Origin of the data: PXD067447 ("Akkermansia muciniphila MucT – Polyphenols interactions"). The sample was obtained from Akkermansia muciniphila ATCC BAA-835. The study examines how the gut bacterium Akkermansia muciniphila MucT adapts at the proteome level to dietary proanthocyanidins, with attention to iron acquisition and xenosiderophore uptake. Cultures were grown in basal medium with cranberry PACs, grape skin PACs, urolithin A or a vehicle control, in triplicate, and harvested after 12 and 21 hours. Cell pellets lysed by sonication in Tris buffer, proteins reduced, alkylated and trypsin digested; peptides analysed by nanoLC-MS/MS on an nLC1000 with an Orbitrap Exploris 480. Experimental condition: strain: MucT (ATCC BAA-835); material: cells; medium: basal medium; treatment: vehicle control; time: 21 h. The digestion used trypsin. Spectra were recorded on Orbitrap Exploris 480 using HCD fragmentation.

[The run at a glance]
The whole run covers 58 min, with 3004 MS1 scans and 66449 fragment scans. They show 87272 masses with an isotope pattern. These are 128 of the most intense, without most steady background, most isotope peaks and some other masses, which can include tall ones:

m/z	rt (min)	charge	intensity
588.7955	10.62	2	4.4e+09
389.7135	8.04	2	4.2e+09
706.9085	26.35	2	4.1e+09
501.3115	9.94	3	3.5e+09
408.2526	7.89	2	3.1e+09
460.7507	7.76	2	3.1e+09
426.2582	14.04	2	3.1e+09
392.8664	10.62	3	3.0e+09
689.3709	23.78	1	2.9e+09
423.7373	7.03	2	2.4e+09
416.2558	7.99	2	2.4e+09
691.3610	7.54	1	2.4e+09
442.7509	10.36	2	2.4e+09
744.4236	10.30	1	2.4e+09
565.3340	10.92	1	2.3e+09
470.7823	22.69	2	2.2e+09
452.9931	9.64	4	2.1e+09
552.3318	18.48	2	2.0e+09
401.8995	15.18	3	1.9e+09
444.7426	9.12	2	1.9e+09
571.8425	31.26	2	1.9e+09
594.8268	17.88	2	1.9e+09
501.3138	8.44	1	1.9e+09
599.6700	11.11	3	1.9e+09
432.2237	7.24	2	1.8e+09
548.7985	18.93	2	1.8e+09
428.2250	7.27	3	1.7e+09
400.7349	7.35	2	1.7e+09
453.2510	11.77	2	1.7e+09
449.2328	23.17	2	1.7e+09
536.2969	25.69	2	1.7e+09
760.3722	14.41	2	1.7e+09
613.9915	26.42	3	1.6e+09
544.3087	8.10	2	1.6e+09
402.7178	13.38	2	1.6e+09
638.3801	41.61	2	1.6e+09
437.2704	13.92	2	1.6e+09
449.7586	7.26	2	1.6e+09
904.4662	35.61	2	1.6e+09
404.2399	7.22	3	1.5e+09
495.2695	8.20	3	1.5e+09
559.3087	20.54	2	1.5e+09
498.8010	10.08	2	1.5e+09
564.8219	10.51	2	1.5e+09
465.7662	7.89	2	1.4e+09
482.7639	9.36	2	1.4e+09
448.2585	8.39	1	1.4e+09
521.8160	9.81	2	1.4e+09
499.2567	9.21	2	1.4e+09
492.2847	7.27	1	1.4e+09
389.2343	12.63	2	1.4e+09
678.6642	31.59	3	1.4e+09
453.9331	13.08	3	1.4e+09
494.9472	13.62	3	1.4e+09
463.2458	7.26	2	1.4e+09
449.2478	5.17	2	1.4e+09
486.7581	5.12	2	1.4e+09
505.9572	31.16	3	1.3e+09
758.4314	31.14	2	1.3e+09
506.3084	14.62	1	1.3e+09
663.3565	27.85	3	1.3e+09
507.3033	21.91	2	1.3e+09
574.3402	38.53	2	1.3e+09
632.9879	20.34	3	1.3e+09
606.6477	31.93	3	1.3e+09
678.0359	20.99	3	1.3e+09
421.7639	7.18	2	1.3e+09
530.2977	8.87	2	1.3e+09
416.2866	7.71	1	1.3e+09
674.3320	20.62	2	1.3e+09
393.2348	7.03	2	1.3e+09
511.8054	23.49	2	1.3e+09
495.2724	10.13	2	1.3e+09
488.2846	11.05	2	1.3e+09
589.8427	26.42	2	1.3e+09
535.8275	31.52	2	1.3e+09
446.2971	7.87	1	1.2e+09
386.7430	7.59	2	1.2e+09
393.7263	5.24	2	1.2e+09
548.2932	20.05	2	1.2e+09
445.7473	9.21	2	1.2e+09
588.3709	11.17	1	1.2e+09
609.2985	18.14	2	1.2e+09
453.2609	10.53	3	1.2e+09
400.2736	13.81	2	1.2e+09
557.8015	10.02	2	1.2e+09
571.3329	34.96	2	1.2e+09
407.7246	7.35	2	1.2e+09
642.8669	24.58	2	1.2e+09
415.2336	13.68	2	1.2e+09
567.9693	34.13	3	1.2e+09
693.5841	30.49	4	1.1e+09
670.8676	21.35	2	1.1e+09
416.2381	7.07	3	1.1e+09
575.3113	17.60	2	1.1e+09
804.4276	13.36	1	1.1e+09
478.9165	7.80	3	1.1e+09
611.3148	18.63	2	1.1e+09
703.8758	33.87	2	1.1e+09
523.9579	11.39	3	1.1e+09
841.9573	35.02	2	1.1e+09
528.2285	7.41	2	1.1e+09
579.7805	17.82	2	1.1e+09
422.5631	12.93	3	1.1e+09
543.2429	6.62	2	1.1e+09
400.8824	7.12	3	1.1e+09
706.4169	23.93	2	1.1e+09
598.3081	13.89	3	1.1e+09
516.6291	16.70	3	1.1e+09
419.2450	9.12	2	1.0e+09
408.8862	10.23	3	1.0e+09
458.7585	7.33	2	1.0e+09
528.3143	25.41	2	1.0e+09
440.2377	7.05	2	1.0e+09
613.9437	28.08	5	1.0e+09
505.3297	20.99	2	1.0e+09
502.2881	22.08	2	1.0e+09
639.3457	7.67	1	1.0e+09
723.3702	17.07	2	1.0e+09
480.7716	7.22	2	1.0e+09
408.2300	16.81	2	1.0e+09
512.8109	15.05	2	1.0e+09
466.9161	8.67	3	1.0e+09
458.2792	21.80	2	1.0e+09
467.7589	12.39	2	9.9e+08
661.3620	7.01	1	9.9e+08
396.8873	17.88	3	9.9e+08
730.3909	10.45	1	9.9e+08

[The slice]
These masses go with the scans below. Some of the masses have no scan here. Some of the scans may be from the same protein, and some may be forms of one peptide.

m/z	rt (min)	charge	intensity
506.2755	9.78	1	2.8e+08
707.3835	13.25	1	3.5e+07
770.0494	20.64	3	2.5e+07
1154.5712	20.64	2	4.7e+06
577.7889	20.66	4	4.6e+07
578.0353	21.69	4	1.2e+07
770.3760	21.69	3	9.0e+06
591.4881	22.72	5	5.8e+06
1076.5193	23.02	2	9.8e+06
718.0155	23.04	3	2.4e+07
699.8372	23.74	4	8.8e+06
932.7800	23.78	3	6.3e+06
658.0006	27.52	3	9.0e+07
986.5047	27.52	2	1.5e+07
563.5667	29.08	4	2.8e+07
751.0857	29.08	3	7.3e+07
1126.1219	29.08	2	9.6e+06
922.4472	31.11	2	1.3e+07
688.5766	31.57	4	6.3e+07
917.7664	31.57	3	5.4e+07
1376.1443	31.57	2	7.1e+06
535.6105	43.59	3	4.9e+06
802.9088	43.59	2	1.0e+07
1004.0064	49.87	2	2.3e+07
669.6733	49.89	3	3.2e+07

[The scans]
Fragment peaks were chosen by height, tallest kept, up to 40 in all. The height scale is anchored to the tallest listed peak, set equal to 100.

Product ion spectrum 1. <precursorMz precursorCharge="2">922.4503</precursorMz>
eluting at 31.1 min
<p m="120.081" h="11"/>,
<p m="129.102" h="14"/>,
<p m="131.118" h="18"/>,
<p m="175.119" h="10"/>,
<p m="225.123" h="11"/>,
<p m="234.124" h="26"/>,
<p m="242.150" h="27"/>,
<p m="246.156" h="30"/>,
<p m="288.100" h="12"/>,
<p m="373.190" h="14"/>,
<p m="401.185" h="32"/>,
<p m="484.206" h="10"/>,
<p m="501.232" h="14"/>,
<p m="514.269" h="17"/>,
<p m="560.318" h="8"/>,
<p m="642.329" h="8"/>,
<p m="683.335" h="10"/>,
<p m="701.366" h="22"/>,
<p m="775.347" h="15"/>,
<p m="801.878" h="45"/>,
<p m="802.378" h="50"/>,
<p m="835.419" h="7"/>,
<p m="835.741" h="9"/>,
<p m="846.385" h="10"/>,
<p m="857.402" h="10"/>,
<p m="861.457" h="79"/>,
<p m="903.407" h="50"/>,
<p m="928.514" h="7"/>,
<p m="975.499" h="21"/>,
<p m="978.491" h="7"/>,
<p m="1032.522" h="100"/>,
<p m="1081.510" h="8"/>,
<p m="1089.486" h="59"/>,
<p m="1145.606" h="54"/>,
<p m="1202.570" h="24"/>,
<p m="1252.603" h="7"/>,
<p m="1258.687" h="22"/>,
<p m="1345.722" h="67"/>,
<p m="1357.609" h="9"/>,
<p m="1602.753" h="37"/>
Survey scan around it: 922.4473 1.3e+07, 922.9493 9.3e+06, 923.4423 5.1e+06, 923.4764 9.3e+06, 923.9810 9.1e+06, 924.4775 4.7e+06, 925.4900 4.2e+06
Explained peaks: y(1) at 175.119; b(2)-NH3 at 225.123; b(2) at 242.150; y(2) at 246.156; int PSC at 288.100; int PSCI at 401.185; int PSCII at 514.269; b(6) at 642.329; y(7) at 775.347; y(15)^2 at 801.878; y(15)^2 M+1 at 802.378; y(8) at 846.385; y(9) at 903.407; y(10) at 1089.486; y(11) at 1202.570; y(15) at 1602.753
Peptide call: IQPSCIIWGAGHYGDAR (0.99)
From: alpha-L-fucosidase (Amuc_0392, B2UNB9)

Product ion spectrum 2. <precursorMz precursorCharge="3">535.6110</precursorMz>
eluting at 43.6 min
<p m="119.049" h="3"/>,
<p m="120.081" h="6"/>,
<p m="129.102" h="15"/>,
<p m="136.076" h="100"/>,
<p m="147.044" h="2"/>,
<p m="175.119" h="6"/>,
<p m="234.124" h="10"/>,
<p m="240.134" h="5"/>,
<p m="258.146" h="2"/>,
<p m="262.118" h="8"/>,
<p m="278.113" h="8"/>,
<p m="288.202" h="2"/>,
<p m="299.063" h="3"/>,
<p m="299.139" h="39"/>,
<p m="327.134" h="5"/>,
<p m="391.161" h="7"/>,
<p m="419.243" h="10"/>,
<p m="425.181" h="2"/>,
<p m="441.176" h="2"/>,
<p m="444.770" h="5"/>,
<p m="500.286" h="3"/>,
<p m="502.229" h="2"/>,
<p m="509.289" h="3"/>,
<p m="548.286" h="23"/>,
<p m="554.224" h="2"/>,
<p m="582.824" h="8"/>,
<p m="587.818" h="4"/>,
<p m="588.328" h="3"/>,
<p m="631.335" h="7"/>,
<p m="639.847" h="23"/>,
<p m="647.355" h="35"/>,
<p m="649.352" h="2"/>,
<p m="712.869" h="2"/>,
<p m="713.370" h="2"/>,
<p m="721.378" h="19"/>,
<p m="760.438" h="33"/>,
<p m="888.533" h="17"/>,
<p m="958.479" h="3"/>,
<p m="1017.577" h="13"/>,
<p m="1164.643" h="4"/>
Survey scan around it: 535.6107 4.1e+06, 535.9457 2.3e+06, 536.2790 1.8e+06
Explained peaks: imm. F at 120.081; imm. Y at 136.076; y(1) at 175.119; int NF-CO at 234.124; int EK-H2O at 240.134; int EK at 258.146; int NF at 262.118; int YN at 278.113; y(2) at 288.202; a(2) at 299.139; b(2) at 327.134; int NFE at 391.161; y(3) at 419.243; int YNF at 425.181; b(3) at 441.176; y(7)^2 at 444.770; y(8)-H2O^2 at 500.286; y(8)^2 at 509.289; y(4) at 548.286; int YNFE at 554.224; y(9)^2 at 582.824; y(10)-NH3^2 at 631.335; y(10)^2 at 639.847; y(5) at 647.355; y(11)-NH3^2 at 712.869; y(11)-NH3^2 M+1 at 713.370; y(11)^2 at 721.378; y(6) at 760.438; y(7) at 888.533; y(8) at 1017.577; y(9) at 1164.643
Peptide call: YYNFEKIVEMIR (0.99)
From: alpha-L-fucosidase (Amuc_0392, B2UNB9)

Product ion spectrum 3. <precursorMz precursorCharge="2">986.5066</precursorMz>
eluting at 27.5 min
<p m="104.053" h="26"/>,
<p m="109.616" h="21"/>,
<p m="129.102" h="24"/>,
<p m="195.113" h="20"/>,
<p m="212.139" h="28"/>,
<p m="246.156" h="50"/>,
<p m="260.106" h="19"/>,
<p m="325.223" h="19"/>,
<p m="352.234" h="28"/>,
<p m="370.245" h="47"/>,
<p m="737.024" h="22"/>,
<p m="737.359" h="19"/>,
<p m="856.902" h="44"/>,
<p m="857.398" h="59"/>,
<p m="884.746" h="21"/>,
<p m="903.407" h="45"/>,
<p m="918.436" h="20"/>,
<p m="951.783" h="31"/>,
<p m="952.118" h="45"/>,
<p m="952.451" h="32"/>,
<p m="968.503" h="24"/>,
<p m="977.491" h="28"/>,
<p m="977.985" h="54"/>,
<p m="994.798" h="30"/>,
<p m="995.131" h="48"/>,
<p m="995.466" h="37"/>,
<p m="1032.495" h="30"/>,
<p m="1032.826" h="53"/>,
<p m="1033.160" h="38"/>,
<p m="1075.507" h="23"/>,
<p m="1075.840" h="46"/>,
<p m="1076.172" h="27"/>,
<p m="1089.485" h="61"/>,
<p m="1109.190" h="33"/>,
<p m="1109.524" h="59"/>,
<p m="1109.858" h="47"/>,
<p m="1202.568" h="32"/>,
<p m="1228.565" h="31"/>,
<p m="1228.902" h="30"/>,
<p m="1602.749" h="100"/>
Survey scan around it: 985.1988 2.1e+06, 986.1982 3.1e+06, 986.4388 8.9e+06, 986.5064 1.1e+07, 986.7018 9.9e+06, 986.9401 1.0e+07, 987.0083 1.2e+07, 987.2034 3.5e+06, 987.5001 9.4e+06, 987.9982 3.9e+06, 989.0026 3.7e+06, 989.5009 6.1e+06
Against scan 1, this peptide measures about 128.11 Da heavier. Recurring here: scan 1's y(2), y(9), y(10), y(11) and y(15).
Explained peaks: y(2) at 246.156; b(3)-H2O at 352.234; b(3) at 370.245; y(16)-H2O^2 at 856.902; y(16)-NH3^2 at 857.398; y(9) at 903.407; precursor-H2O^2 at 977.491; precursor-NH3^2 at 977.985; y(10) at 1089.485; y(11) at 1202.568; y(15) at 1602.749
Peptide call: KIQPSCIIWGAGHYGDAR (0.90)
From: alpha-L-fucosidase (Amuc_0392, B2UNB9)

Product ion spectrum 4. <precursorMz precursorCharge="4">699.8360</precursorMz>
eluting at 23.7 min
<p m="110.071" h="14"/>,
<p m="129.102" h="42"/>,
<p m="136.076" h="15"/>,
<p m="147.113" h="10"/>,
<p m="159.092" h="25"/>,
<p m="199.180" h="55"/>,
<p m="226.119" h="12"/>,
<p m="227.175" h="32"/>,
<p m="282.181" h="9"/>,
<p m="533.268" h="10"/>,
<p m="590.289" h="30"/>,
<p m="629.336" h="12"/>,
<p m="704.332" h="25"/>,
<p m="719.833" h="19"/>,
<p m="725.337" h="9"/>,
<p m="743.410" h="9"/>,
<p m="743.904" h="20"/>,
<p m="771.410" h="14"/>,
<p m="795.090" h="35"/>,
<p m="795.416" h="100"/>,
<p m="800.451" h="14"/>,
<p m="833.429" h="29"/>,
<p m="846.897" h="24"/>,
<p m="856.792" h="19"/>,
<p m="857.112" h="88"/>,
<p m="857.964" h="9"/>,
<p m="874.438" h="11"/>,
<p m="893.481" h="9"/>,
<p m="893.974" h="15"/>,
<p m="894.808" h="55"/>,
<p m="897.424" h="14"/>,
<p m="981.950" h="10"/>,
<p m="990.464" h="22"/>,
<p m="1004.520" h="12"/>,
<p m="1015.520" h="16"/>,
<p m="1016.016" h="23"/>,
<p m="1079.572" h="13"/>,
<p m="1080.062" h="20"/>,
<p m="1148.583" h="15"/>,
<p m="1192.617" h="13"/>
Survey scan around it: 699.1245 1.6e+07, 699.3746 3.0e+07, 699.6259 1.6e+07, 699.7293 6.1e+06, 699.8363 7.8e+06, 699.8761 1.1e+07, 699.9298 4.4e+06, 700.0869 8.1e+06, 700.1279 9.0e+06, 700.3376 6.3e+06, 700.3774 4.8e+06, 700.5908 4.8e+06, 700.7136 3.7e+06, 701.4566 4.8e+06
Explained peaks: imm. H at 110.071; y(1)-H2O at 129.102; imm. Y at 136.076; y(1) at 147.113; imm. W at 159.092; y(7) at 533.268; y(8) at 590.289; y(9) at 704.332; b(13)^2 at 725.337; y(11) at 874.438; b(18)-NH3^2 at 981.950; b(18)^2 at 990.464
Peptide call: WGGSEKGHVNYPHWSTVGLNGGGGGTGK (0.90)
From: alpha-L-fucosidase (Amuc_0392, B2UNB9)

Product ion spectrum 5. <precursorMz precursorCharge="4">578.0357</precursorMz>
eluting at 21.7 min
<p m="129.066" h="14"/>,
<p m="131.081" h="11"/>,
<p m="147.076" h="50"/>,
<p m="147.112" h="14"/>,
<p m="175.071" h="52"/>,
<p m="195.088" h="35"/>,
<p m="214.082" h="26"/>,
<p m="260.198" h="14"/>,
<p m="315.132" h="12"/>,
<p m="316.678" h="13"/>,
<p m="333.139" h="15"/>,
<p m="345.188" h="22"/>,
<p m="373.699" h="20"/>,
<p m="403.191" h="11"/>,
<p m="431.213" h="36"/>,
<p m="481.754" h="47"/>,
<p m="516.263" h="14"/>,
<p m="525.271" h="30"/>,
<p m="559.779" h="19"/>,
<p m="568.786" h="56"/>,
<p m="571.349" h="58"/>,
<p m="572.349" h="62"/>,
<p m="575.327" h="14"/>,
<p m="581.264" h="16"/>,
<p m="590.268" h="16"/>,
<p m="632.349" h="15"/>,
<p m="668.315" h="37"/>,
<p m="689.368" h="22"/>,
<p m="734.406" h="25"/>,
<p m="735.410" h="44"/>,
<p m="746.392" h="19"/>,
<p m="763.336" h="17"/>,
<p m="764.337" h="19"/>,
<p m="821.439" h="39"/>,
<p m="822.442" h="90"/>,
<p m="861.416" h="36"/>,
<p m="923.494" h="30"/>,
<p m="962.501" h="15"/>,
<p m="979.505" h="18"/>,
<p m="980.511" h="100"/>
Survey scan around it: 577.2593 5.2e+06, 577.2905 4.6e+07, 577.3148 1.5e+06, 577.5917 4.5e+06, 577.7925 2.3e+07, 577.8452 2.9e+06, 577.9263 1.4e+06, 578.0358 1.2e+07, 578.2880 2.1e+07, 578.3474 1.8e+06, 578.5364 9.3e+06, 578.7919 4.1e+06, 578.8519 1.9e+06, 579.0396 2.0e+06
Explained peaks: b(2) at 195.088; y(7)^2 at 316.678; y(8)^2 at 345.188; y(9)^2 at 373.699; b(7)^2 at 403.191; y(10)^2 at 431.213; y(12)^2 at 516.263; y(6) at 575.327; b(10)-H2O^2 at 581.264; b(10)^2 at 590.268; y(7) at 632.349; b(6) at 668.315; y(8) at 689.368; y(9) at 746.392; y(10) at 861.416
Peptide call: GHVNYPHWSTVGLN(+0.98)GGGGGTGKR (0.90)
From: alpha-L-fucosidase (Amuc_0392, B2UNB9)

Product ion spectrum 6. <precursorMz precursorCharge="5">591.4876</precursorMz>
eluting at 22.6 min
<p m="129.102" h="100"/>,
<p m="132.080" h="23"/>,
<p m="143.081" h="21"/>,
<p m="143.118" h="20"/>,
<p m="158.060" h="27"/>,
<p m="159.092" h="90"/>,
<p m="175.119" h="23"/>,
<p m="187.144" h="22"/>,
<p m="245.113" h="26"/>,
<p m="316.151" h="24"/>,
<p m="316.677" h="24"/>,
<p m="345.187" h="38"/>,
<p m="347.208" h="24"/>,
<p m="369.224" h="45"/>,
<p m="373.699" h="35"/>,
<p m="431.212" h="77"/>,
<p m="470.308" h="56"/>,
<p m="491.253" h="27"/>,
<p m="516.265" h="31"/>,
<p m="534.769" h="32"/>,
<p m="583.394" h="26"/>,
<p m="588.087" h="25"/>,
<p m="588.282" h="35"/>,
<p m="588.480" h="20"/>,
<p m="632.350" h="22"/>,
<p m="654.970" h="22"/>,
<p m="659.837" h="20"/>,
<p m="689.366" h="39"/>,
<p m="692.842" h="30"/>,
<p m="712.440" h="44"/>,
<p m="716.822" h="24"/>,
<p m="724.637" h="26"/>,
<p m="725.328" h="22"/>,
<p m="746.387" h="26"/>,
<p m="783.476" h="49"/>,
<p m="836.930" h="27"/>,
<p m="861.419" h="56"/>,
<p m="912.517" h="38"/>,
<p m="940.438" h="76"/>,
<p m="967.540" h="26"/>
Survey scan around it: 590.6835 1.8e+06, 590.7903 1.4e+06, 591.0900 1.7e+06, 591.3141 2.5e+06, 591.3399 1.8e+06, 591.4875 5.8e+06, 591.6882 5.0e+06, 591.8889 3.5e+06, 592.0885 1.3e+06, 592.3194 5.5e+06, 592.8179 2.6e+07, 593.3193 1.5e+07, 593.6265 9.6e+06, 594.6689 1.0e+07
Compared with scan 5, the neutral mass is about 644.29 Da heavier. Recurring here: scan 5's y(7)^2, y(8), y(8)^2, y(9), y(9)^2, y(10), y(10)^2 and y(12)^2. Shifted by that mass, divided by the ion's charge: scan 5's b(7)^2 to 725.328 (b(13)^2 here).
Explained peaks: imm. W at 159.092; y(1) at 175.119; y(7)^2 at 316.677; y(8)^2 at 345.187; y(9)^2 at 373.699; y(10)^2 at 431.212; y(12)^2 at 516.265; precursor-NH3^5 at 588.087; precursor-NH3^5 M+1 at 588.282; precursor-NH3^5 M+2 at 588.480; y(7) at 632.350; y(15)^2 at 659.837; y(8) at 689.366; b(13)-NH3^2 at 716.822; b(13)^2 at 725.328; y(9) at 746.387; y(10) at 861.419
Peptide call: WGGSEKGHVNYPHWSTVGLN(+0.98)GGGGGTGKR (0.90)
From: alpha-L-fucosidase (Amuc_0392, B2UNB9)

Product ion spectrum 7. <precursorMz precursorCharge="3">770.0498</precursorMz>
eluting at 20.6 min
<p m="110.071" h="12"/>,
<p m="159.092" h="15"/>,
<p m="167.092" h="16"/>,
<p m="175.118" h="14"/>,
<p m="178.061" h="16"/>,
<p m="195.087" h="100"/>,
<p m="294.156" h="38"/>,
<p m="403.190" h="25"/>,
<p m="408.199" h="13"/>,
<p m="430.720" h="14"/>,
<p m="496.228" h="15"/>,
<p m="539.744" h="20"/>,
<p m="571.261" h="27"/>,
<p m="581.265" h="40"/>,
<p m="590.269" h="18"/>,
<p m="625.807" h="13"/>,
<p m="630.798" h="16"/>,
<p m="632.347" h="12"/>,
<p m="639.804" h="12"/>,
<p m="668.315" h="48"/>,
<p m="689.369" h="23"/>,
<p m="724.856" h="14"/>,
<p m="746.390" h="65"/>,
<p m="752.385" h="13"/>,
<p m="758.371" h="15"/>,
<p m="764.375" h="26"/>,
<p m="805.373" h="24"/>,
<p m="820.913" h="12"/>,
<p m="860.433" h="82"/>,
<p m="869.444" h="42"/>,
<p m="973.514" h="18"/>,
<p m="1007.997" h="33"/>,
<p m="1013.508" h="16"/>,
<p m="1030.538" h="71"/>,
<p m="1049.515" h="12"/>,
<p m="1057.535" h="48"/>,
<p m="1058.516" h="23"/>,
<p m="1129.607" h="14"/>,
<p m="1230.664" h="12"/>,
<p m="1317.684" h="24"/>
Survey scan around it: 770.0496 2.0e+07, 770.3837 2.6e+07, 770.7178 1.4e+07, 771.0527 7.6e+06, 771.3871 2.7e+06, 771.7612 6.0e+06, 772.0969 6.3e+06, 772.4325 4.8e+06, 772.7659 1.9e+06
Relative to scan 5, this peptide measures about 0.99 Da lighter. Shared peaks include that scan's b(2), b(6), b(7)^2, b(10)^2, y(7), y(8) and y(9). Moved by the same mass, divided by the ion's charge: that scan's y(10) to 860.433, y(10)^2 to 430.720.
Explained peaks: imm. H at 110.071; imm. W at 159.092; a(2) at 167.092; y(1) at 175.118; b(2) at 195.087; b(3) at 294.156; b(7)^2 at 403.190; b(4) at 408.199; y(10)^2 at 430.720; b(8)^2 at 496.228; b(9)^2 at 539.744; b(5) at 571.261; b(10)-H2O^2 at 581.265; b(10)^2 at 590.269; b(11)-H2O^2 at 630.798; y(7) at 632.347; b(11)^2 at 639.804; b(6) at 668.315; y(8) at 689.369; b(13)^2 at 724.856; y(9) at 746.390; y(16)^2 at 752.385; precursor-NH3^3 at 764.375; b(7) at 805.373; y(17)^2 at 820.913; y(10) at 860.433; y(18)^2 at 869.444; y(11) at 973.514; y(20)^2 at 1007.997; y(12)-NH3 at 1013.508; y(12) at 1030.538; y(21)^2 at 1057.535; b(22)-H2O^2 at 1058.516; y(13) at 1129.607; y(14) at 1230.664; y(15) at 1317.684
Peptide call: GHVNYPHWSTVGLNGGGGGTGKR (0.99)
From: alpha-L-fucosidase (Amuc_0392, B2UNB9)

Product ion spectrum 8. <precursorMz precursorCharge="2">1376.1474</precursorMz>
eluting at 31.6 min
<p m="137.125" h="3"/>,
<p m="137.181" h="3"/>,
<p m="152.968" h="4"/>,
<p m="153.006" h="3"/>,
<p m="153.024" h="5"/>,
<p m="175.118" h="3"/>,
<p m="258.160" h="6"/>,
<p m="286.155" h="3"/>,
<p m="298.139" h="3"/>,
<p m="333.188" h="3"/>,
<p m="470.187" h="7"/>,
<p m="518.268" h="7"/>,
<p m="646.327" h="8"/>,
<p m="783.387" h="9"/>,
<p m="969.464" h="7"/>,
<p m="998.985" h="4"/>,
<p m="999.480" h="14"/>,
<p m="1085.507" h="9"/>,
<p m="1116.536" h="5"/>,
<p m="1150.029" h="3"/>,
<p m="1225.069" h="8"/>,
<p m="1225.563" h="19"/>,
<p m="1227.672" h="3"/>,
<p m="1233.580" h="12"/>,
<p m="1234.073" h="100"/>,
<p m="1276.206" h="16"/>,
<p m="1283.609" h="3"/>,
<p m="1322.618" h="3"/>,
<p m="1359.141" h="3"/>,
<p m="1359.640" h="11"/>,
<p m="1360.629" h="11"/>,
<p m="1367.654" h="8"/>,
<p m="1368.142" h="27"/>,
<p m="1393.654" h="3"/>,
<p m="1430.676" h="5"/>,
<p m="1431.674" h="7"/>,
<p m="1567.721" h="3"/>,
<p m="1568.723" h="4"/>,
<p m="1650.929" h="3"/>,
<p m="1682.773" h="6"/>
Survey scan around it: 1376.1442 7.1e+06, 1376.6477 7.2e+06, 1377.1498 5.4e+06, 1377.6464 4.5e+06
Explained peaks: y(1) at 175.118; a(2) at 258.160; b(2) at 286.155; int PAE at 298.139; y(3) at 333.188; int PAEGD at 470.187; y(5) at 518.268; y(6) at 646.327; y(7) at 783.387; y(8) at 969.464; y(17)^2 at 998.985; y(9) at 1116.536; y(22)-NH3^2 at 1225.069; y(22)-NH3^2 M+1 at 1225.563; y(22)^2 at 1233.580; y(11) at 1359.640; y(12) at 1430.676; b(14)-H2O at 1431.674; y(13) at 1567.721; y(13) M+1 at 1568.723
Peptide call: WVPAEGDTTINHAGWFWHQGQASR (0.99)
From: alpha-L-fucosidase (Amuc_0392, B2UNB9)

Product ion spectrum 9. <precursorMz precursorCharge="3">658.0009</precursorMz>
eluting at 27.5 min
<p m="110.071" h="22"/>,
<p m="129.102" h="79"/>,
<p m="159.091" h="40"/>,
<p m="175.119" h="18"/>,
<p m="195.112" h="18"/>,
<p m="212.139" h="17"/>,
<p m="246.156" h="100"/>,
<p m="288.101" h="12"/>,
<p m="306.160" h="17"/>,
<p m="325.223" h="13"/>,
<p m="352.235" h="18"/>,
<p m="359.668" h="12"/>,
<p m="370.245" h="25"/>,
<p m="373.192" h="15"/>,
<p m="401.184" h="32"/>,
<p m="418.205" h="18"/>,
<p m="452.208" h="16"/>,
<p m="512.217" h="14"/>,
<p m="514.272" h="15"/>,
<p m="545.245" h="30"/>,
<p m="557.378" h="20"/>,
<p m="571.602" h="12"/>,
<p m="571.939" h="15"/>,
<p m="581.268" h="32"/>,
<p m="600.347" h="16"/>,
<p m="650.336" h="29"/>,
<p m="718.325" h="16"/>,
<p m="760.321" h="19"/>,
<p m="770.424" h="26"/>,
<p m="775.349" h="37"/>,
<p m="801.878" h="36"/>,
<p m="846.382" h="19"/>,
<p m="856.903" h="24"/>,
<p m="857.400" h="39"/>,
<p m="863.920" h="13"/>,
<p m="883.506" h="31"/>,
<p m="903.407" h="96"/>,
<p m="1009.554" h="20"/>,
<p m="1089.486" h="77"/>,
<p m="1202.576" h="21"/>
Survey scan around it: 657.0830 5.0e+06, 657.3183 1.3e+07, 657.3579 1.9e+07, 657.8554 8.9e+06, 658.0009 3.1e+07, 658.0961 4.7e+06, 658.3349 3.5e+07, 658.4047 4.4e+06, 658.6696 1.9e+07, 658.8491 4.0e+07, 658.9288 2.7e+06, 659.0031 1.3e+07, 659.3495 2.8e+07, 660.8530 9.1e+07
Same neutral mass as scan 3, at another charge and at about the same time. The peaks in common include scan 3's b(3), y(2), y(9), y(10) and y(11).
Explained peaks: imm. H at 110.071; imm. W at 159.091; y(1) at 175.119; y(2) at 246.156; int PSC at 288.101; b(3)-H2O at 352.235; y(6)^2 at 359.668; b(3) at 370.245; int PSCI at 401.184; y(4) at 418.205; y(9)^2 at 452.208; int PSCII at 514.272; y(10)^2 at 545.245; y(5) at 581.268; y(6) at 718.325; b(7) at 770.424; y(7) at 775.349; y(15)^2 at 801.878; y(8) at 846.382; y(16)-H2O^2 at 856.903; y(16)-NH3^2 at 857.400; b(16)^2 at 863.920; b(8) at 883.506; y(9) at 903.407; y(10) at 1089.486; y(11) at 1202.576
Peptide call: KIQPSCIIWGAGHYGDAR (0.99)
From: alpha-L-fucosidase (Amuc_0392, B2UNB9)

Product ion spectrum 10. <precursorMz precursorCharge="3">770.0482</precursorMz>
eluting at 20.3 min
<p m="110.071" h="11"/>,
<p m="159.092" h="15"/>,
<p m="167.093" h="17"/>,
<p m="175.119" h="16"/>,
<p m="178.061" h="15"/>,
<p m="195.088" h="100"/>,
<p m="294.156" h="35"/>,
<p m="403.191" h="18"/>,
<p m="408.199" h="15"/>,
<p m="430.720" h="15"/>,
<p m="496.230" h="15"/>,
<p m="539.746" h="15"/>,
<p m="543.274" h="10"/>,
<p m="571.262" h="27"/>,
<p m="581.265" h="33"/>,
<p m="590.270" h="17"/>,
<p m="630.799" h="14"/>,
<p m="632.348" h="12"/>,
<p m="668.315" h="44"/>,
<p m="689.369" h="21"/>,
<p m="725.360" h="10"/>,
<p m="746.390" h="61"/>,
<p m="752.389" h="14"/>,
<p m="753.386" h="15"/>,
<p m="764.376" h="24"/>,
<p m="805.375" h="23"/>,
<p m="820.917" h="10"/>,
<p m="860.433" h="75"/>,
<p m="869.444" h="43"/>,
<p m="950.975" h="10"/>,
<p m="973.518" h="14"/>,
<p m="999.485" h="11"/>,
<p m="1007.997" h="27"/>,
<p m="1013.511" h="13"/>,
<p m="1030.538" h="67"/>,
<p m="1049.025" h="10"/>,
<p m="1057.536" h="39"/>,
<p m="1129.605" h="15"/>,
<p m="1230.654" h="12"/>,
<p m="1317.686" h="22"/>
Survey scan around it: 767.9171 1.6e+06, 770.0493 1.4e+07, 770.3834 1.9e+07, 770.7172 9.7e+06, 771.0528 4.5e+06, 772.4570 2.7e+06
The same precursor as scan 7 and at about the same time. Recurring here: scan 7's y(13), y(14), y(15), y(16)^2, y(17)^2, y(18)^2, y(20)^2 and y(21)^2.
Explained peaks: imm. H at 110.071; imm. W at 159.092; a(2) at 167.093; y(1) at 175.119; b(2) at 195.088; b(3) at 294.156; b(7)^2 at 403.191; b(4) at 408.199; y(10)^2 at 430.720; b(8)^2 at 496.230; b(9)^2 at 539.746; b(5) at 571.262; b(10)-H2O^2 at 581.265; b(10)^2 at 590.270; b(11)-H2O^2 at 630.799; y(7) at 632.348; b(6) at 668.315; y(8) at 689.369; y(9) at 746.390; y(16)^2 at 752.389; precursor-NH3^3 at 764.376; b(7) at 805.375; y(17)^2 at 820.917; y(10) at 860.433; y(18)^2 at 869.444; y(19)^2 at 950.975; y(11) at 973.518; y(20)-NH3^2 at 999.485; y(20)^2 at 1007.997; y(12)-NH3 at 1013.511; y(12) at 1030.538; y(21)-NH3^2 at 1049.025; y(21)^2 at 1057.536; y(13) at 1129.605; y(14) at 1230.654; y(15) at 1317.686
Peptide call: GHVNYPHWSTVGLNGGGGGTGKR (0.99)
From: alpha-L-fucosidase (Amuc_0392, B2UNB9)

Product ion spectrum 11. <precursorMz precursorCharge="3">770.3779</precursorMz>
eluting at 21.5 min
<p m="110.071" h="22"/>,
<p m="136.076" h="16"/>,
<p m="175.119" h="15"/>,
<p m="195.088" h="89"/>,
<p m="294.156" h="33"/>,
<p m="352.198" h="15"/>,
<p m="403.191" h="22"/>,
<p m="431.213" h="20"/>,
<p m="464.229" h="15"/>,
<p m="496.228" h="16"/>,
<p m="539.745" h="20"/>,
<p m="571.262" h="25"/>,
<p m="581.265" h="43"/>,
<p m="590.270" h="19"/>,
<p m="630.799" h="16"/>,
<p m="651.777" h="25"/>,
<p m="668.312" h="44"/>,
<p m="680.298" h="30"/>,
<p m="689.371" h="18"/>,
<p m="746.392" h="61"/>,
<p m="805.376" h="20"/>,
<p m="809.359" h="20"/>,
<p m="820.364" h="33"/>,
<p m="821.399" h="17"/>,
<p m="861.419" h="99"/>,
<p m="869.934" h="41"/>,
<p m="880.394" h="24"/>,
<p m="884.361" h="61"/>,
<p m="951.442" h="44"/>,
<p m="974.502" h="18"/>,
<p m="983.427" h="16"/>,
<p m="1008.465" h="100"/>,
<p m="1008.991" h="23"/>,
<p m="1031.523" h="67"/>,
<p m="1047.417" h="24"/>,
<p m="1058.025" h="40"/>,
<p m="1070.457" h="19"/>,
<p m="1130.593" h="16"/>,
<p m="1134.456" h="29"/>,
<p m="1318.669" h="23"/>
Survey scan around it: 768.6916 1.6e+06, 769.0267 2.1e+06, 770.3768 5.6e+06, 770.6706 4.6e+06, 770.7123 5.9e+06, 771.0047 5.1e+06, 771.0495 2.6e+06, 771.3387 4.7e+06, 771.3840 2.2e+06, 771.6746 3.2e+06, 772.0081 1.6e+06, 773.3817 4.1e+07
Same neutral mass as scan 5, at another charge and at about the same time. The peaks in common include scan 5's b(2), b(6), b(7)^2, b(10)^2, y(8), y(9), y(10) and y(10)^2.
Explained peaks: imm. H at 110.071; imm. Y at 136.076; y(1) at 175.119; b(2) at 195.088; b(3) at 294.156; b(7)^2 at 403.191; y(10)^2 at 431.213; b(8)^2 at 496.228; b(9)^2 at 539.745; b(5) at 571.262; b(10)-H2O^2 at 581.265; b(10)^2 at 590.270; b(11)-H2O^2 at 630.799; b(6) at 668.312; y(8) at 689.371; y(9) at 746.392; b(7) at 805.376; y(10) at 861.419; y(18)^2 at 869.934; y(11) at 974.502; y(12) at 1031.523; y(21)^2 at 1058.025; y(13) at 1130.593; y(15) at 1318.669
Peptide call: GHVNYPHWSTVGLN(+0.98)GGGGGTGKR (0.99)
From: alpha-L-fucosidase (Amuc_0392, B2UNB9)

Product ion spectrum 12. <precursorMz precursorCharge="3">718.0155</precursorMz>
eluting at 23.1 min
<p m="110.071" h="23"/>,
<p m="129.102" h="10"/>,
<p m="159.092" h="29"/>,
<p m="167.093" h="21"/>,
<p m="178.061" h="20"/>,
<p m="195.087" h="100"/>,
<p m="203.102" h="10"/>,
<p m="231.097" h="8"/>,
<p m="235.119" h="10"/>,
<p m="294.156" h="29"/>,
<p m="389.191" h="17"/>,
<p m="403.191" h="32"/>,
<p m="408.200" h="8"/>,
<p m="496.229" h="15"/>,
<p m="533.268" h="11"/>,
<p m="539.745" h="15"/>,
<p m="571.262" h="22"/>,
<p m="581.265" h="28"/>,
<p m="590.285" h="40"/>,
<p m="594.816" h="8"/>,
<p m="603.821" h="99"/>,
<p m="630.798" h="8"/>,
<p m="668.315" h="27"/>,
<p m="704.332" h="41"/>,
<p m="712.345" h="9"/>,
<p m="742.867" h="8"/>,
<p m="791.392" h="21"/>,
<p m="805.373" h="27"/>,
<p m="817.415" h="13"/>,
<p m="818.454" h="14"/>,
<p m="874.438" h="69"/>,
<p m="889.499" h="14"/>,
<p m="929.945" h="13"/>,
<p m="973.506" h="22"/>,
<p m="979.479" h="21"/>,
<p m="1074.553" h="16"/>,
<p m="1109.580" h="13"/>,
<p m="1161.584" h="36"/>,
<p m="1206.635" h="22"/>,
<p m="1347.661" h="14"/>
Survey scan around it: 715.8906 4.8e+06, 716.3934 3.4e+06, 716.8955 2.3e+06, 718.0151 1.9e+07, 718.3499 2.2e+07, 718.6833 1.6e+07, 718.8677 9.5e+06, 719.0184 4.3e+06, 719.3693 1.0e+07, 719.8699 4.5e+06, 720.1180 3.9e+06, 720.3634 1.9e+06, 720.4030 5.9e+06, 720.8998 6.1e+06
Relative to scan 10, this peptide measures about 156.10 Da lighter. Shared peaks include that scan's b(3), b(4), b(5), b(6), b(7), b(7)^2, b(8)^2 and b(9)^2. Moved by the same mass: that scan's y(8) to 533.268 (y(7) here), y(9) to 590.285 (y(8) here), y(10) to 704.332 (y(9) here), y(11) to 817.415 (y(10) here), y(12) to 874.438 (y(11) here).
Explained peaks: imm. H at 110.071; y(1)-H2O at 129.102; imm. W at 159.092; a(2) at 167.093; b(2) at 195.087; int PH at 235.119; b(3) at 294.156; b(7)^2 at 403.191; b(4) at 408.200; b(8)^2 at 496.229; y(7) at 533.268; b(9)^2 at 539.745; b(5) at 571.262; b(10)-H2O^2 at 581.265; y(8) at 590.285; b(11)-H2O^2 at 630.798; b(6) at 668.315; y(9) at 704.332; precursor-NH3^3 at 712.345; y(16)^2 at 742.867; y(17)^2 at 791.392; b(7) at 805.373; y(10) at 817.415; y(11) at 874.438; y(19)^2 at 929.945; y(12) at 973.506; y(20)^2 at 979.479; y(13) at 1074.553; y(14) at 1161.584; y(15) at 1347.661
Peptide call: GHVNYPHWSTVGLNGGGGGTGK (0.99)
From: alpha-L-fucosidase (Amuc_0392, B2UNB9)

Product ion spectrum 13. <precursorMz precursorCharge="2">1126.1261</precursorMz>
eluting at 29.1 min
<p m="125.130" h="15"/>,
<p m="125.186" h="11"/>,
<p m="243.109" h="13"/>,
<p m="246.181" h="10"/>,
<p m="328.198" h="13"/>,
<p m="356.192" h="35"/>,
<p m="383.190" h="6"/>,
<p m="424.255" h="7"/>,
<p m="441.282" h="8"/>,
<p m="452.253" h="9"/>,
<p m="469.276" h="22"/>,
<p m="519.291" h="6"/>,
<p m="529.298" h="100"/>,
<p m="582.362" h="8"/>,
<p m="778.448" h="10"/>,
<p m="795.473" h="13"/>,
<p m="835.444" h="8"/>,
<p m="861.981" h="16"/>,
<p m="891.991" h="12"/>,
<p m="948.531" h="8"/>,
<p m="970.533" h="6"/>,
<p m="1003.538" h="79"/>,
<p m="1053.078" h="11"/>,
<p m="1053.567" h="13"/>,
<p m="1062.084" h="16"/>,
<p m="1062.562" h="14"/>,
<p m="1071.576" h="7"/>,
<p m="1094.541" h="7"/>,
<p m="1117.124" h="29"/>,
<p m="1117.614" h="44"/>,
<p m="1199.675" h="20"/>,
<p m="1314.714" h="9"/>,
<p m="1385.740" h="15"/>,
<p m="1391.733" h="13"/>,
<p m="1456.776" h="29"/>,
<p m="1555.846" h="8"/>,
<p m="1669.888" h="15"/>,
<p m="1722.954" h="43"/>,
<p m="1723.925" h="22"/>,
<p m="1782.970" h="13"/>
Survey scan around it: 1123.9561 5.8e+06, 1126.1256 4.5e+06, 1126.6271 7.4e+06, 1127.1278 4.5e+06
Explained peaks: b(3) at 243.109; y(2) at 246.181; a(4) at 328.198; b(4) at 356.192; int PADV at 383.190; a(5) at 441.282; b(5)-NH3 at 452.253; b(5) at 469.276; y(5) at 529.298; b(6) at 582.362; b(8)-NH3 at 778.448; b(8) at 795.473; y(16)^2 at 835.444; b(17)^2 at 861.981; y(17)^2 at 891.991; y(18)^2 at 948.531; y(9) at 970.533; b(20)^2 at 1003.538; b(21)^2 at 1053.078; y(10)-H2O at 1053.567; y(10) at 1071.576; precursor-H2O^2 at 1117.124; precursor-NH3^2 at 1117.614; y(11) at 1199.675; y(12) at 1314.714; y(13) at 1385.740; y(14) at 1456.776; y(15) at 1555.846; y(16) at 1669.888; b(17) at 1722.954; y(17) at 1782.970
Peptide call: GANLILNVAADKTGRLDPADVK (0.99)
From: alpha-L-fucosidase (Amuc_0392, B2UNB9)

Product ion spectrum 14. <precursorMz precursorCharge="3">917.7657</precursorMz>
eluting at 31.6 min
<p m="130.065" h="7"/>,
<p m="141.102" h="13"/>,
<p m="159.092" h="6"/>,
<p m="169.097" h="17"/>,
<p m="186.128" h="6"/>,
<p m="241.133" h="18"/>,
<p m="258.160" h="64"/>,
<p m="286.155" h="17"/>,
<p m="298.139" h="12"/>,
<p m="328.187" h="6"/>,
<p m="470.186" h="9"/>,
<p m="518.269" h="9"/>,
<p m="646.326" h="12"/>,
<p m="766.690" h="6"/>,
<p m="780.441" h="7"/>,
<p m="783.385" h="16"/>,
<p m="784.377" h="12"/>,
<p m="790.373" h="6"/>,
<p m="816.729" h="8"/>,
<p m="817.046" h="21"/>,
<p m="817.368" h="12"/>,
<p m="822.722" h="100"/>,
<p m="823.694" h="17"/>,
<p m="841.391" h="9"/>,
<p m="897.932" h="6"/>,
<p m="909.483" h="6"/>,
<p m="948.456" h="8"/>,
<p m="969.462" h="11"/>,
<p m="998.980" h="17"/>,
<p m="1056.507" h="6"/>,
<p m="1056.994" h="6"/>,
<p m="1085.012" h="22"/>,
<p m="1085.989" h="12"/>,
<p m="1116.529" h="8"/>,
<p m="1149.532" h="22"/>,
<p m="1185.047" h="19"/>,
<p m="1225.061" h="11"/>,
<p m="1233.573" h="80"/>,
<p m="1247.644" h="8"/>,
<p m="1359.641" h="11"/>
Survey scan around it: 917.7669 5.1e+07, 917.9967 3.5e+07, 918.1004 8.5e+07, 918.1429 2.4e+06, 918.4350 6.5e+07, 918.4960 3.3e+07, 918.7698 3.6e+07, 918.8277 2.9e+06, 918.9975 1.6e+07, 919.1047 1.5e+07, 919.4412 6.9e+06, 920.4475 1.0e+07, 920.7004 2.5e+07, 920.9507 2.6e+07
Same neutral mass as scan 8, in a different charge state and at about the same time. Shared peaks include that scan's y(5), y(6), y(7), y(8), y(9), y(11), y(17)^2 and y(22)^2.
Explained peaks: int PA-CO at 141.102; imm. W at 159.092; int PA at 169.097; a(2) at 258.160; b(2) at 286.155; int PAE at 298.139; int PAEGD at 470.186; y(5) at 518.269; y(6) at 646.326; y(7) at 783.385; y(13)^2 at 784.377; y(22)^3 at 822.722; y(14)^2 at 841.391; y(15)^2 at 897.932; y(16)^2 at 948.456; y(8) at 969.462; y(17)^2 at 998.980; y(18)^2 at 1056.507; y(19)^2 at 1085.012; y(9) at 1116.529; y(20)^2 at 1149.532; y(21)^2 at 1185.047; y(22)-NH3^2 at 1225.061; y(22)^2 at 1233.573; y(11) at 1359.641
Peptide call: WVPAEGDTTINHAGWFWHQGQASR (0.99)
From: alpha-L-fucosidase (Amuc_0392, B2UNB9)

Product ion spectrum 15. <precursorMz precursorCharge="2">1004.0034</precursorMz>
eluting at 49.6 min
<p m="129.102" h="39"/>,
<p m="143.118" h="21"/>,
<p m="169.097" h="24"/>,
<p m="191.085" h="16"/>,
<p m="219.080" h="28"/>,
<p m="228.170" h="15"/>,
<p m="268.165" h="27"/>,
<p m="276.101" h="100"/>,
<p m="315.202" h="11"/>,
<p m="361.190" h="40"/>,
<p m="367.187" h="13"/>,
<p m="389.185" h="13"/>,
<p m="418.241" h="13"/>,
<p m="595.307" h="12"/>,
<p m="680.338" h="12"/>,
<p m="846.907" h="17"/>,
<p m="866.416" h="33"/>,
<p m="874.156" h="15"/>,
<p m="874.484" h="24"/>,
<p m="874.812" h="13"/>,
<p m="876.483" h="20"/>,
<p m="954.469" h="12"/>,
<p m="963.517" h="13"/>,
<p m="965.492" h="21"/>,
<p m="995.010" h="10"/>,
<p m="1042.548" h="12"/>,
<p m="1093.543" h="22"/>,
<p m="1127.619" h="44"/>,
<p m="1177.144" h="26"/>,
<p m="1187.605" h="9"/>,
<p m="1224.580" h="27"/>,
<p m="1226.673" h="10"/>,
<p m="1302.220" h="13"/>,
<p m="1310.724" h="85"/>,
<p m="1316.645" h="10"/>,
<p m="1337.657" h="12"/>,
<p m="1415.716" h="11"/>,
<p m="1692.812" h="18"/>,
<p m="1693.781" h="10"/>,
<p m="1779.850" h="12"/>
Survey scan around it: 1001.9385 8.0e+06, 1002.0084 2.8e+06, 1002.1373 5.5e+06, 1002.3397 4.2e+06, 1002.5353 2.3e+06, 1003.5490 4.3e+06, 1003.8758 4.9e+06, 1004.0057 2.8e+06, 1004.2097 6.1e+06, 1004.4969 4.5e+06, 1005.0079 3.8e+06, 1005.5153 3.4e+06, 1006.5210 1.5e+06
Explained peaks: b(2) at 228.170; b(3) at 315.202; y(4) at 418.241; y(6) at 680.338; y(14)^2 at 846.907; y(7) at 866.416; y(16)^2 at 954.469; y(8) at 965.492; precursor-H2O^2 at 995.010; y(9) at 1093.543; y(10) at 1224.580; y(11) at 1337.657; y(14) at 1692.812; y(15) at 1779.850
Peptide call: VKSPEELMQVWFDSVGR (0.99)
From: alpha-L-fucosidase (Amuc_0392, B2UNB9)
Further peaks fit a co-eluting peptide: SMGIPAVVGLDQALLKVESHSPAILDGYK (3+), giving b(2) at 219.080; b(3) at 276.101; b(4) at 389.185; y(5) at 595.307; y(8) at 876.483; y(9) at 963.517; y(11) at 1187.605; y(12) at 1316.645; y(13) at 1415.716

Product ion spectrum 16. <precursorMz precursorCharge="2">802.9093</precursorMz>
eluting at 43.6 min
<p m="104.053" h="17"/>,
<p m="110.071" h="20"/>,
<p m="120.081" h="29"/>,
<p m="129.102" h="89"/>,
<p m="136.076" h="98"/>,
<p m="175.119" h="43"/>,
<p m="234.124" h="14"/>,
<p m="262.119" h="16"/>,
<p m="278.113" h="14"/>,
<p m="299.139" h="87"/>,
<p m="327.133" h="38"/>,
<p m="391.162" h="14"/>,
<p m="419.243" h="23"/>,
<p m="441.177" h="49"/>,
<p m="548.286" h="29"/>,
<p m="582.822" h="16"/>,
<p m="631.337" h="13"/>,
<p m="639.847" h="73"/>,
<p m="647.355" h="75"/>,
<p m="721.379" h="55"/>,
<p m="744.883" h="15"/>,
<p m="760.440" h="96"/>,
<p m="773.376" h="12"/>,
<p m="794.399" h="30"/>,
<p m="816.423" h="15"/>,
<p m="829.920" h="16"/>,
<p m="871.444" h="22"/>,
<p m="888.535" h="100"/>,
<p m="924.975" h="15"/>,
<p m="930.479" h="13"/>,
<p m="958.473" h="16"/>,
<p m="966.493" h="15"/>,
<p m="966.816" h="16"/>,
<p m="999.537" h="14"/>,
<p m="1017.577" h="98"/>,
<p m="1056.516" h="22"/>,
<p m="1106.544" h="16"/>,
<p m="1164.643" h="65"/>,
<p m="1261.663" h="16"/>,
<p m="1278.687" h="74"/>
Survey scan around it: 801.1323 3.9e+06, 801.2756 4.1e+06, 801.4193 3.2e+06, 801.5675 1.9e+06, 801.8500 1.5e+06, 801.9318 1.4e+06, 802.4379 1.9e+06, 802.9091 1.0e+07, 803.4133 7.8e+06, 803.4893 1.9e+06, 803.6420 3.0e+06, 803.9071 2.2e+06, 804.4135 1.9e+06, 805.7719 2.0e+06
Same neutral mass as scan 2, in a different charge state and at about the same time. The peaks in common include that scan's y(5), y(6), y(7), y(8), y(9), y(9)^2, y(10)^2 and y(11)^2.
Explained peaks: imm. M at 104.053; imm. F at 120.081; imm. Y at 136.076; y(1) at 175.119; int NF-CO at 234.124; int NF at 262.119; int YN at 278.113; a(2) at 299.139; b(2) at 327.133; int NFE at 391.162; y(3) at 419.243; b(3) at 441.177; y(4) at 548.286; y(9)^2 at 582.822; y(10)-NH3^2 at 631.337; y(10)^2 at 639.847; y(5) at 647.355; y(11)^2 at 721.379; y(6) at 760.440; precursor-NH3^2 at 794.399; y(7) at 888.535; b(7) at 958.473; y(8) at 1017.577; y(9) at 1164.643; y(10)-NH3 at 1261.663; y(10) at 1278.687
Peptide call: YYNFEKIVEMIR (0.99)
From: alpha-L-fucosidase (Amuc_0392, B2UNB9)

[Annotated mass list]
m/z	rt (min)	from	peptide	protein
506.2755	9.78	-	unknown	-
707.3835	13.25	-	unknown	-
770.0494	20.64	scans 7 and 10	GHVNYPHWSTVGLNGGGGGTGKR	alpha-L-fucosidase (B2UNB9)
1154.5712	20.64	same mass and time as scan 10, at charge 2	GHVNYPHWSTVGLNGGGGGTGKR	alpha-L-fucosidase (B2UNB9)
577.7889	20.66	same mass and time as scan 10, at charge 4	GHVNYPHWSTVGLNGGGGGTGKR	alpha-L-fucosidase (B2UNB9)
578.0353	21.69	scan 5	GHVNYPHWSTVGLN(+0.98)GGGGGTGKR	alpha-L-fucosidase (B2UNB9)
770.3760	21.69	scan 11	GHVNYPHWSTVGLN(+0.98)GGGGGTGKR	alpha-L-fucosidase (B2UNB9)
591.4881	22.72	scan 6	WGGSEKGHVNYPHWSTVGLN(+0.98)GGGGGTGKR	alpha-L-fucosidase (B2UNB9)
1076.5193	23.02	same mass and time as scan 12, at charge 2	GHVNYPHWSTVGLNGGGGGTGK	alpha-L-fucosidase (B2UNB9)
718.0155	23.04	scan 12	GHVNYPHWSTVGLNGGGGGTGK	alpha-L-fucosidase (B2UNB9)
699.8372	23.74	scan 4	WGGSEKGHVNYPHWSTVGLNGGGGGTGK	alpha-L-fucosidase (B2UNB9)
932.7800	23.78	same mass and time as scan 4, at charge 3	WGGSEKGHVNYPHWSTVGLNGGGGGTGK	alpha-L-fucosidase (B2UNB9)
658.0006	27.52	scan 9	KIQPSCIIWGAGHYGDAR	alpha-L-fucosidase (B2UNB9)
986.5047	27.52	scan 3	KIQPSCIIWGAGHYGDAR	alpha-L-fucosidase (B2UNB9)
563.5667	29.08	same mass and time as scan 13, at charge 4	GANLILNVAADKTGRLDPADVK	alpha-L-fucosidase (B2UNB9)
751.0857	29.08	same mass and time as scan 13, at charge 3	GANLILNVAADKTGRLDPADVK	alpha-L-fucosidase (B2UNB9)
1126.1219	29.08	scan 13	GANLILNVAADKTGRLDPADVK	alpha-L-fucosidase (B2UNB9)
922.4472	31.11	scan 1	IQPSCIIWGAGHYGDAR	alpha-L-fucosidase (B2UNB9)
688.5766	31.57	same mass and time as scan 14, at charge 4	WVPAEGDTTINHAGWFWHQGQASR	alpha-L-fucosidase (B2UNB9)
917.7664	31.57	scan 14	WVPAEGDTTINHAGWFWHQGQASR	alpha-L-fucosidase (B2UNB9)
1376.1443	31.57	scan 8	WVPAEGDTTINHAGWFWHQGQASR	alpha-L-fucosidase (B2UNB9)
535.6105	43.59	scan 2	YYNFEKIVEMIR	alpha-L-fucosidase (B2UNB9)
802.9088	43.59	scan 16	YYNFEKIVEMIR	alpha-L-fucosidase (B2UNB9)
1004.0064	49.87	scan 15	VKSPEELMQVWFDSVGR	alpha-L-fucosidase (B2UNB9)
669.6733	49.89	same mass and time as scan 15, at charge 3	VKSPEELMQVWFDSVGR	alpha-L-fucosidase (B2UNB9)

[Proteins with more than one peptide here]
- Scans 1, 2, 3, 4, 5, 6, 7, 8, 9, 10, 11, 12, 13, 14, 15 and 16: 10 peptides of alpha-L-fucosidase (Amuc_0392, B2UNB9). These scans cover residues 226-284 and 289-351 of its 709 residues.